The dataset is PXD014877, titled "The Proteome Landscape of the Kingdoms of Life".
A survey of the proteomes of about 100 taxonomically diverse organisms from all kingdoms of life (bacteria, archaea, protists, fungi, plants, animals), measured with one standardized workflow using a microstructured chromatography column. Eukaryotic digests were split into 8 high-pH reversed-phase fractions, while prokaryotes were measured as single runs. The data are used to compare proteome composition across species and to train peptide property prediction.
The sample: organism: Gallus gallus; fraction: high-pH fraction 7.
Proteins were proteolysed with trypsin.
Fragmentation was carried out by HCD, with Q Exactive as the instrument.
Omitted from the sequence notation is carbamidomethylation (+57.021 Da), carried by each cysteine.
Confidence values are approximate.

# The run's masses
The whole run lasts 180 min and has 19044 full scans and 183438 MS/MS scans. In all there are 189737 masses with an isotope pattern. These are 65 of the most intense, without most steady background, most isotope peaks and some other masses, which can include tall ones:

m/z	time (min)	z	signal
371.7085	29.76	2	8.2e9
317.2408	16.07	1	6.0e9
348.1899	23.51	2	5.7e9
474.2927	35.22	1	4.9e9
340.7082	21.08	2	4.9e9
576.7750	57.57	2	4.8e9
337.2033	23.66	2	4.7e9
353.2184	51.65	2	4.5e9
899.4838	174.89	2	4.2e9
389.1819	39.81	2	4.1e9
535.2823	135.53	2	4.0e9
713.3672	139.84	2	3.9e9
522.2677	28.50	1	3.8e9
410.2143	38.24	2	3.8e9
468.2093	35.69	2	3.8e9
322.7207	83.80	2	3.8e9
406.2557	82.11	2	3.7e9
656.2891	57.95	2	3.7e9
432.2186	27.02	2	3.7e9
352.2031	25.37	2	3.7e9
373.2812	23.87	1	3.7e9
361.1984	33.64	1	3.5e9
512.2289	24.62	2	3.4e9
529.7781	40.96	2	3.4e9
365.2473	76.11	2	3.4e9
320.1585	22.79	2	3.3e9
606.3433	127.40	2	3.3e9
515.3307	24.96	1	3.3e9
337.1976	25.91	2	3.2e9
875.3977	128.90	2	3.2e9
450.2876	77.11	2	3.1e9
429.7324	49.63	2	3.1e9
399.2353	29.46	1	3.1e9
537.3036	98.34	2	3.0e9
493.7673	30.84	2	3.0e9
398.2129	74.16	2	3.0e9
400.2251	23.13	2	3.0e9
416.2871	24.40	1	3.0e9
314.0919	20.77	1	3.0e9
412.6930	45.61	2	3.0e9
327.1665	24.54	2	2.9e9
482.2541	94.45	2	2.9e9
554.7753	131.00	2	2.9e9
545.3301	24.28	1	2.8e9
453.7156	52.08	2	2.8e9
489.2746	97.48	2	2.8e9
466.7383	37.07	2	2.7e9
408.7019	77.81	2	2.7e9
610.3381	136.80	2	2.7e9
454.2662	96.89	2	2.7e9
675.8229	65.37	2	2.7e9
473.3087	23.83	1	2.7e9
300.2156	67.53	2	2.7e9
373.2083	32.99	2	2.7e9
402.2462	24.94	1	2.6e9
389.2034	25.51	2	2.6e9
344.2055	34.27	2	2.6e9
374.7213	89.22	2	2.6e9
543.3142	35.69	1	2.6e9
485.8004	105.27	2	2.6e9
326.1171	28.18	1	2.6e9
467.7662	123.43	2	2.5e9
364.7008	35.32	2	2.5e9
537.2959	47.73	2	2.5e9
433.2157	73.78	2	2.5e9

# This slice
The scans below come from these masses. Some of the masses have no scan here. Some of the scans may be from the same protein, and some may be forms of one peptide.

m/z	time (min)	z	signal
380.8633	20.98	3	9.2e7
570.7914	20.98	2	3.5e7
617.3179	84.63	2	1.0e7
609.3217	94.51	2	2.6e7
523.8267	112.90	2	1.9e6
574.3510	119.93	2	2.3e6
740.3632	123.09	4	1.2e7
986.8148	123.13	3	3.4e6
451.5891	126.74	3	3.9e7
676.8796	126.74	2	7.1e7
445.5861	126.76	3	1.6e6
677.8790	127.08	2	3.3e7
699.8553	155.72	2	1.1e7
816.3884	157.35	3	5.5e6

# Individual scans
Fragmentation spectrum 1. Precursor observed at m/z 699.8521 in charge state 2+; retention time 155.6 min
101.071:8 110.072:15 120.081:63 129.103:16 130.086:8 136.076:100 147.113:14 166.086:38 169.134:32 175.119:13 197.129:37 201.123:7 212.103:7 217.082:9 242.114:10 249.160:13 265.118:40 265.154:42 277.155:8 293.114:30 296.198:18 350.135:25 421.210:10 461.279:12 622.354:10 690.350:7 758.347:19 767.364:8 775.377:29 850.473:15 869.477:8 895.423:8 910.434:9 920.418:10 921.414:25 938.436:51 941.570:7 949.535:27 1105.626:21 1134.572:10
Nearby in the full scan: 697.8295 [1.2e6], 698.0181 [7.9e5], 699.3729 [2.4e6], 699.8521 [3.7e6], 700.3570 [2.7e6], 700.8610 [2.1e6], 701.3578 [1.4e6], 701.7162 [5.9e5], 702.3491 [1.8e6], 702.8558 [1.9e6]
Ion assignments: 166.086: y1 | 265.154: y2 | 461.279: y4 | 277.155: b2 | 775.377: b8 | 938.436: b9 | 1134.572: b11 | 758.347: b8-NH3 | 920.418: b9-H2O | 921.414: b9-NH3 | 249.160: a2 | 169.134: PV-CO internal | 197.129: PV internal | 296.198: PVV internal | 101.071: immonium Q | 120.081: immonium F | 136.076: immonium Y
Proposed peptide: YLAGQNGAYPVVF
Confidence: 70%
Next best: another sequence or form (prob. 30%)
From: Armadillo repeat containing 6 (ARMC6, A0A8V1AHQ0), if the peptide is right

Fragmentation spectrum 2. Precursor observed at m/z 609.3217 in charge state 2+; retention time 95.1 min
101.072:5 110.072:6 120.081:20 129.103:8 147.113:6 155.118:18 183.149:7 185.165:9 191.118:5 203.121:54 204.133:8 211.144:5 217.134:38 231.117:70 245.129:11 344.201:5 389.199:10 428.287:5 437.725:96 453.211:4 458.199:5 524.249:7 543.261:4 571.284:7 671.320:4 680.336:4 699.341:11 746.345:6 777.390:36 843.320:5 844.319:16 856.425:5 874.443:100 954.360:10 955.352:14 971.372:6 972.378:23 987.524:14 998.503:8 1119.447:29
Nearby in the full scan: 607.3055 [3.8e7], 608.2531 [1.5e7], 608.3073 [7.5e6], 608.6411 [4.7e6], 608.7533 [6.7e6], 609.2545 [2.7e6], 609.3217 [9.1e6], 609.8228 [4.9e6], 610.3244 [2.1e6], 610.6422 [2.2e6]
Ion assignments: 147.113: y1 | 204.133: y2 | 680.336: y6 | 777.390: y7 | 389.199: y7^2 | 874.443: y8 | 437.725: y8^2 | 987.524: y9 | 231.117: b2 | 344.201: b3 | 129.103: y1-H2O | 856.425: y8-H2O | 203.121: a2 | 183.149: LP-CO internal | 211.144: LP internal | 671.320: PPNSFQ internal | 101.072: immonium Q | 120.081: immonium F
Proposed peptide: VMLPPNSFQGK
Confidence: 99%
From: 2,4-dienoyl-CoA reductase [(3E)-enoyl-CoA-producing], mitochondrial (DECR1, A0A8V0YG03)

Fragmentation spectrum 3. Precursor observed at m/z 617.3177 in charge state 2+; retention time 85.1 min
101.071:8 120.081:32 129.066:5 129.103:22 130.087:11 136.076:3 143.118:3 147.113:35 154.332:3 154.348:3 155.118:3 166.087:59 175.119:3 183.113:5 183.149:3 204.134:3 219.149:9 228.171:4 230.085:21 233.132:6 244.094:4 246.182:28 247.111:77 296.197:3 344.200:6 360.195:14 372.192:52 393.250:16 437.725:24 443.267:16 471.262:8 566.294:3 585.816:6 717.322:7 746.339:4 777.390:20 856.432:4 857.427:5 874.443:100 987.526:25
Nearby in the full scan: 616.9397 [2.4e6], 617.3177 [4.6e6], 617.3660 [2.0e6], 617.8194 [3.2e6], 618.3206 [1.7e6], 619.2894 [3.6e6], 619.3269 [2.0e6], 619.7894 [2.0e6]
Relative to scan 2, this peptide measures about 15.99 Da heavier. Recurring here: scan 2's y1, y2, y7, y8, y8^2 and y9. Shifted by that mass: that scan's b2 to 247.111, b3 to 360.195.
Ion assignments: 147.113: y1 | 204.134: y2 | 566.294: y5 | 777.390: y7 | 874.443: y8 | 437.725: y8^2 | 987.526: y9 | 247.111: b2 | 360.195: b3 | 129.103: y1-H2O | 130.087: y1-NH3 | 856.432: y8-H2O | 183.113: b2-CH4SO | 296.197: b3-CH4SO | 393.250: b4-CH4SO | 101.071: immonium Q | 120.081: immonium F
Proposed peptide: VM[Oxidation]LPPNSFQGK
Confidence: 99%
From: 2,4-dienoyl-CoA reductase [(3E)-enoyl-CoA-producing], mitochondrial (DECR1, A0A8V0YG03)

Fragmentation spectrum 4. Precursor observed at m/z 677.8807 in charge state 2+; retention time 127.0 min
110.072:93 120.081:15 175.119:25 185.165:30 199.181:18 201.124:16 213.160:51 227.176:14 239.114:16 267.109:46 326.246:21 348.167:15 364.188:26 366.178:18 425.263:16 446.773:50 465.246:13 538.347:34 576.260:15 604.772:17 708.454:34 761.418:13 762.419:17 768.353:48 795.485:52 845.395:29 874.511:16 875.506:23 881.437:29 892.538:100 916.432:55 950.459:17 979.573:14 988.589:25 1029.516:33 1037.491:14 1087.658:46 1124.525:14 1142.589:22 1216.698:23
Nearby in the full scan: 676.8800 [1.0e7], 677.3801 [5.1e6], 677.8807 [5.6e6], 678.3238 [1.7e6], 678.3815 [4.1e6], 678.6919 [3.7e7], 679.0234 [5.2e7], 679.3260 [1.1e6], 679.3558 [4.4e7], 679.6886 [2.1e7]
Ion assignments: 175.119: y1 | 761.418: y7 | 267.109: b2 | 366.178: b3 | 348.167: b3-H2O | 239.114: a2 | 326.246: VLL internal | 110.072: immonium H | 762.419: y7 M+1
Proposed peptide: HEVLLTLDSLGR at M+2
Confidence: 80%
Next best: another sequence or form (prob. 20%)
From: Armadillo repeat containing 6 (ARMC6, A0A8V1AHQ0), if the peptide is right

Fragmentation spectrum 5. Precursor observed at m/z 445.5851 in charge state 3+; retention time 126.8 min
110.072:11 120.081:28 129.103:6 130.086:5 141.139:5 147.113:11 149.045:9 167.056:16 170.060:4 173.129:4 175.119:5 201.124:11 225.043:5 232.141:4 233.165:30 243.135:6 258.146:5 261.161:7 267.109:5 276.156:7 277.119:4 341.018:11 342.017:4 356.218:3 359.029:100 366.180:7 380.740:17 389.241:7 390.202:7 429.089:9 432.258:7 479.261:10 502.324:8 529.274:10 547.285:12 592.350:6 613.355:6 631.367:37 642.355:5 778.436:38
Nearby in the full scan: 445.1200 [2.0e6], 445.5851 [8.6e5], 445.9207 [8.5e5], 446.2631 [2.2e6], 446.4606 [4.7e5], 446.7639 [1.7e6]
Ion assignments: 175.119: y1 | 232.141: y2 | 432.258: y4 | 529.274: y5 | 642.355: y6 | 267.109: b2 | 366.180: b3 | 479.261: b4 | 592.350: b5 | 110.072: immonium H
Proposed peptide: HEVLLTLD[Dehydrated]SLGR
Confidence: 25%
Next best: HEVLLT[Dehydrated]LDSLGR (prob. 10%); another sequence or form (prob. 65%)
From: Armadillo repeat containing 6 (ARMC6, A0A8V1AHQ0), if the peptide is right

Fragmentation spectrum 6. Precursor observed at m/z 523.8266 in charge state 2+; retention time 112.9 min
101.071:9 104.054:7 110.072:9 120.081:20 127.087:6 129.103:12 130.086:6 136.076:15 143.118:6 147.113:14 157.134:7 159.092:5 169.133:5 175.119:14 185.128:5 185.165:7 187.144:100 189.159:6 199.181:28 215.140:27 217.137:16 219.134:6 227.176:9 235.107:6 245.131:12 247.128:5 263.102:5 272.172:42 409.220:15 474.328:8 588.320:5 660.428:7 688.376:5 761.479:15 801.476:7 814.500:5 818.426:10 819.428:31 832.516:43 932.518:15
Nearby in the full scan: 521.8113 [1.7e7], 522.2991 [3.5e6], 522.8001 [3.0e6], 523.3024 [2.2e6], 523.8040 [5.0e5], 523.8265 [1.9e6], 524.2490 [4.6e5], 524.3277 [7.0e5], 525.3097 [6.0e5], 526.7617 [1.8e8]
Ion assignments: 147.113: y1 | 474.328: y4 | 660.428: y6 | 761.479: y7 | 832.516: y8 | 215.140: b2 | 129.103: y1-H2O | 130.086: y1-NH3 | 814.500: y8-H2O | 187.144: a2
Proposed peptide: TLATSVTLLK
Confidence: 99%
From: SWI/SNF-related matrix-associated actin-dependent regulator of chromatin subfamily B member 1 (SMARCB1, Q5ZK40) (or a close relative)

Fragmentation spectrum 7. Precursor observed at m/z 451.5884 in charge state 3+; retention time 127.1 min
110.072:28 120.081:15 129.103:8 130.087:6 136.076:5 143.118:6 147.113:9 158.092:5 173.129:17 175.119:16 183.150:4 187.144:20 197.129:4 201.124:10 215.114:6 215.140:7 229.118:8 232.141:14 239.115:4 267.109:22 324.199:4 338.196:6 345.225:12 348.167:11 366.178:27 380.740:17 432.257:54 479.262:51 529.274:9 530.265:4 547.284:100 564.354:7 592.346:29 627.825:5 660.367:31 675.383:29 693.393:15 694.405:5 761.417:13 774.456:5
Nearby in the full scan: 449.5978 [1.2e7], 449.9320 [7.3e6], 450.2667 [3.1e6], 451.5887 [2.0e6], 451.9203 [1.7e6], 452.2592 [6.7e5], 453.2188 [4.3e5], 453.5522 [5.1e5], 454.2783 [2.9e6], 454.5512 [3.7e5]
Ion assignments: 175.119: y1 | 232.141: y2 | 345.225: y3 | 432.257: y4 | 547.284: y5 | 660.367: y6 | 761.417: y7 | 267.109: b2 | 366.178: b3 | 479.262: b4 | 592.346: b5 | 693.393: b6 | 158.092: y1-NH3 | 215.114: y2-NH3 | 529.274: y5-H2O | 348.167: b3-H2O | 675.383: b6-H2O | 338.196: b6-H2O^2 | 239.115: a2 | 564.354: a5 | 173.129: SL-CO internal | 187.144: LT-CO internal | 197.129: LT-H2O internal | 201.124: SL internal | 215.140: LT internal | 229.118: EV internal | 110.072: immonium H
Proposed peptide: HEVLLTLDSLGR
Confidence: 99%
From: Armadillo repeat containing 6 (ARMC6, A0A8V1AHQ0)

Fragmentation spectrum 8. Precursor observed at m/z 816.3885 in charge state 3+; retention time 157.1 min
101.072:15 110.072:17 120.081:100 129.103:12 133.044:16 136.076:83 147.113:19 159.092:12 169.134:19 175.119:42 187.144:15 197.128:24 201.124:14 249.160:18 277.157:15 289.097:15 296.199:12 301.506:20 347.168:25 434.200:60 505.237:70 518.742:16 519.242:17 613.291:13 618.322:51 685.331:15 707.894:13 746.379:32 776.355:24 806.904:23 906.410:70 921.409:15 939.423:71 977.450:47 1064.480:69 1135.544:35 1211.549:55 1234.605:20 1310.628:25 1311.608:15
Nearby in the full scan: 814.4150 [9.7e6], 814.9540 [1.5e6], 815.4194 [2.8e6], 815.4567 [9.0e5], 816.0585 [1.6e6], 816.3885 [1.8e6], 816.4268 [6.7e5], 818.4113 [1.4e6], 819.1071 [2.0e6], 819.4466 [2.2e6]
Ion assignments: 175.119: y1 | 347.168: y3 | 434.200: y4 | 505.237: y5 | 618.322: y6 | 746.379: y7 | 906.410: y8 | 977.450: y9 | 1064.480: y10 | 1211.549: y11 | 1310.628: y12 | 277.157: b2 | 776.355: b8 | 939.423: b9 | 1135.544: b11 | 1234.605: b12 | 921.409: b9-H2O | 249.160: a2 | 169.134: PV-CO internal | 197.128: PV internal | 289.097: CQ internal | 296.199: PVV internal | 101.072: immonium Q | 120.081: immonium F | 133.044: immonium C(cam) | 136.076: immonium Y
Proposed peptide: YLAGQN[Deamidated]GAYPVVFSACQLASGDR at M+2
Confidence: 85%
Next best: another sequence or form (prob. 15%)
From: Armadillo repeat containing 6 (ARMC6, A0A8V1AHQ0)

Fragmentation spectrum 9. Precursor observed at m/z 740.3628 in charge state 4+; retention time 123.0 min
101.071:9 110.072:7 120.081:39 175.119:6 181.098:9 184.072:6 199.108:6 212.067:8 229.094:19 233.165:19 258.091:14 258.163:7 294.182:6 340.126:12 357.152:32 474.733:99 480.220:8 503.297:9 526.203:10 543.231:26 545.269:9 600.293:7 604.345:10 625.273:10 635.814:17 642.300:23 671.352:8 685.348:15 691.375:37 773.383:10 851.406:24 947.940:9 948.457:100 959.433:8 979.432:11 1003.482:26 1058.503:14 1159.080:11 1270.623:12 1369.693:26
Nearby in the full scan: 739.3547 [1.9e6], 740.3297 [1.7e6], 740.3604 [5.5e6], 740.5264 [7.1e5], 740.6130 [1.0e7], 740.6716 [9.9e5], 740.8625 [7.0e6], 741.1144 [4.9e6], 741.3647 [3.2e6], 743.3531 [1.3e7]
Ion assignments: 175.119: y1 | 503.297: y4 | 604.345: y5 | 691.375: y6 | 851.406: y7 | 948.457: y8 | 474.733: y8^2 | 1003.482: y18^2 | 1159.080: y21^2 | 229.094: b2 | 357.152: b3 | 543.231: b4 | 642.300: b5 | 212.067: b2-NH3 | 340.126: b3-NH3 | 526.203: b4-NH3 | 625.273: b5-NH3 | 947.940: b17-NH3^2 | 181.098: PT-H2O internal | 199.108: PT internal | 258.091: PC internal | 101.071: immonium Q | 110.072: immonium H
Proposed peptide: NNQWVPTLPNSSHHLDAVPCSTTINR
Confidence: 90%
From: SWI/SNF-related matrix-associated actin-dependent regulator of chromatin subfamily B member 1 (SMARCB1, Q5ZK40)

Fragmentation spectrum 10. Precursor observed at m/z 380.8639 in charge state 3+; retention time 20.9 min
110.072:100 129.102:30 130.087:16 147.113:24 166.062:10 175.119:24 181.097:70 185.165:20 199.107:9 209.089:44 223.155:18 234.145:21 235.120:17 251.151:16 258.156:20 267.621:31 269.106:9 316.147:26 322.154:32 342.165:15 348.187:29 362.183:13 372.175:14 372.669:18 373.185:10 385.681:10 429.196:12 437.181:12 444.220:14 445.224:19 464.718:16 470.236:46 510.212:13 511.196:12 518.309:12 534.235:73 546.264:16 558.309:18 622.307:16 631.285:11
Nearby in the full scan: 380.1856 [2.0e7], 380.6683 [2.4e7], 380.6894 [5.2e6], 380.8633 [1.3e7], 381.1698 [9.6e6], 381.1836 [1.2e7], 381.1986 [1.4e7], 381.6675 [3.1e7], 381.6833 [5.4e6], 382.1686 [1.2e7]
Ion assignments: 175.119: y1 | 546.264: y4 | 342.165: y5^2 | 385.681: y6^2 | 429.196: y7^2 | 464.718: y8^2 | 185.165: a2 | 110.072: immonium H
Proposed peptide: IVASSHENQR
Confidence: 99%
From: SWI/SNF-related matrix-associated actin-dependent regulator of chromatin subfamily B member 1 (SMARCB1, Q5ZK40)

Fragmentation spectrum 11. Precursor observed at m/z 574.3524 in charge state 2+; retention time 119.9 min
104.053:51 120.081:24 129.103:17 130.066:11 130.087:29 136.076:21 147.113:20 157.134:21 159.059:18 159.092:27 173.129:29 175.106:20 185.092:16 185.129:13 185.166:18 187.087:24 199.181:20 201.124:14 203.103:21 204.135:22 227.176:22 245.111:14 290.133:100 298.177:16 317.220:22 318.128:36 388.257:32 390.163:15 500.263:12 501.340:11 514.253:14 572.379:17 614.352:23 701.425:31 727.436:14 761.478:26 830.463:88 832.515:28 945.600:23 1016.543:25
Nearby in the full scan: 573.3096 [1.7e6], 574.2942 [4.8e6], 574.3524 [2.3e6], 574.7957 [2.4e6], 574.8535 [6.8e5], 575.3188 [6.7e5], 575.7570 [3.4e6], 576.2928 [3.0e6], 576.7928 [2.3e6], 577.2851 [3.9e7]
Compared with scan 6, this peptide measures about 101.05 Da heavier. Shared peaks include that scan's y1, y7 and y8.
Ion assignments: 147.113: y1 | 761.478: y7 | 832.515: y8 | 945.600: y9 | 203.103: b2 | 129.103: y1-H2O | 130.087: y1-NH3 | 185.092: b2-H2O | 298.177: b3-H2O | 175.106: a2
Proposed peptide: TTLATSVTLLK
Confidence: 90%
From: SWI/SNF-related matrix-associated actin-dependent regulator of chromatin subfamily B member 1 (SMARCB1, Q5ZK40) (or a close relative)

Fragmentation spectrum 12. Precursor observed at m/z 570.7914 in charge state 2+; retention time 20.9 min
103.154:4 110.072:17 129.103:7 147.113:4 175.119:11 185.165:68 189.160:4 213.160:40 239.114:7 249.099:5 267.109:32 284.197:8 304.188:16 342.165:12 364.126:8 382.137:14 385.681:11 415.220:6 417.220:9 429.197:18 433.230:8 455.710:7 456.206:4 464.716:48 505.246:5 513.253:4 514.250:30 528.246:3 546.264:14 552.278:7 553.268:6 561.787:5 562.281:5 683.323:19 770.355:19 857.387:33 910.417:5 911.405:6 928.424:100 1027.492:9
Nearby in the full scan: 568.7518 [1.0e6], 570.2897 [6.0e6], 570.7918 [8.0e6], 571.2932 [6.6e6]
The same neutral mass as scan 10, in a different charge state and at about the same time. Shared peaks include that scan's y1, y4, y5^2, y6^2, y7^2 and y8^2.
Ion assignments: 175.119: y1 | 417.220: y3 | 546.264: y4 | 683.323: y5 | 342.165: y5^2 | 770.355: y6 | 385.681: y6^2 | 857.387: y7 | 429.197: y7^2 | 928.424: y8 | 464.716: y8^2 | 1027.492: y9 | 514.250: y9^2 | 213.160: b2 | 284.197: b3 | 910.417: y8-H2O | 911.405: y8-NH3 | 455.710: y8-H2O^2 | 456.206: y8-NH3^2 | 505.246: y9-H2O^2 | 185.165: a2 | 561.787: p-H2O^2 | 562.281: p-NH3^2 | 239.114: HE-CO internal | 249.099: HE-H2O internal | 267.109: HE internal | 110.072: immonium H
Proposed peptide: IVASSHENQR
Confidence: 99%
From: SWI/SNF-related matrix-associated actin-dependent regulator of chromatin subfamily B member 1 (SMARCB1, Q5ZK40)

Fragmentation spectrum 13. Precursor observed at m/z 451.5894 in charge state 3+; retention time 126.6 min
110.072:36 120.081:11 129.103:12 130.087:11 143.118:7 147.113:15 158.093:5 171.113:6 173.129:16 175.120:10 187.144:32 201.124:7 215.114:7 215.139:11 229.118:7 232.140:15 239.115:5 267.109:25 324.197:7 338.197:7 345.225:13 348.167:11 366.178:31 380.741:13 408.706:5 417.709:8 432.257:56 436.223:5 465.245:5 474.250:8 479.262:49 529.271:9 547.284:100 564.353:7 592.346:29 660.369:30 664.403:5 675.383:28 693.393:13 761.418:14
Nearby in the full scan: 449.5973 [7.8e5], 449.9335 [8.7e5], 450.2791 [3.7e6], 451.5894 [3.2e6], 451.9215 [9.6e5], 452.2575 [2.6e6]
Same precursor as scan 7. Recurring here: scan 7's b6, y1, y2, y3, y4, y5, y6 and y7.
Ion assignments: 175.120: y1 | 232.140: y2 | 345.225: y3 | 432.257: y4 | 547.284: y5 | 660.369: y6 | 761.418: y7 | 267.109: b2 | 366.178: b3 | 479.262: b4 | 592.346: b5 | 693.393: b6 | 158.093: y1-NH3 | 215.114: y2-NH3 | 529.271: y5-H2O | 348.167: b3-H2O | 675.383: b6-H2O | 338.197: b6-H2O^2 | 239.115: a2 | 564.353: a5 | 143.118: LG-CO internal | 171.113: LG internal | 173.129: SL-CO internal | 187.144: LT-CO internal | 201.124: SL internal | 215.139: LT internal | 229.118: EV internal | 110.072: immonium H
Proposed peptide: HEVLLTLDSLGR
Confidence: 99%
From: Armadillo repeat containing 6 (ARMC6, A0A8V1AHQ0)

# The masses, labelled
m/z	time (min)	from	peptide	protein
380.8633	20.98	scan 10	IVASSHENQR	SMARCB1
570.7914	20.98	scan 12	IVASSHENQR	SMARCB1
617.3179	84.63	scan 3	VM[Oxidation]LPPNSFQGK	DECR1
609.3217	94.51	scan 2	VMLPPNSFQGK	DECR1
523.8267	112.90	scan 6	TLATSVTLLK	SMARCB1 (or a close relative)
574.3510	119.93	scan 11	TTLATSVTLLK	SMARCB1 (or a close relative)
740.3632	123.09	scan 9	NNQWVPTLPNSSHHLDAVPCSTTINR	SMARCB1
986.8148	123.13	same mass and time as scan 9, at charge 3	NNQWVPTLPNSSHHLDAVPCSTTINR	SMARCB1
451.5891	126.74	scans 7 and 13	HEVLLTLDSLGR	ARMC6
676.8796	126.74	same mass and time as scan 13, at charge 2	HEVLLTLDSLGR	ARMC6
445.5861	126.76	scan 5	HEVLLTLD[Dehydrated]SLGR (only a guess)	ARMC6, if the peptide is right
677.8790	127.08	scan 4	HEVLLTLDSLGR at M+2 (uncertain)	ARMC6, if the peptide is right
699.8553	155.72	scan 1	YLAGQNGAYPVVF (uncertain)	ARMC6, if the peptide is right
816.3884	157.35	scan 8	YLAGQN[Deamidated]GAYPVVFSACQLASGDR at M+2	ARMC6

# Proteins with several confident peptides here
- Scans 6, 9, 10, 11 and 12: 4 peptides of SWI/SNF-related matrix-associated actin-dependent regulator of chromatin subfamily B member 1 (SMARCB1, Q5ZK40). These scans cover residues 63-72, 83-93 and 129-154 of its 386 residues. 2 of the peptides could also come from a close relative.
- Scans 7, 8 and 13: 2 peptides of Armadillo repeat containing 6 (ARMC6, A0A8V1AHQ0). These scans cover residues 102-113 and 142-164 of its 505 residues. Scans 1, 4 and 5 may belong here too.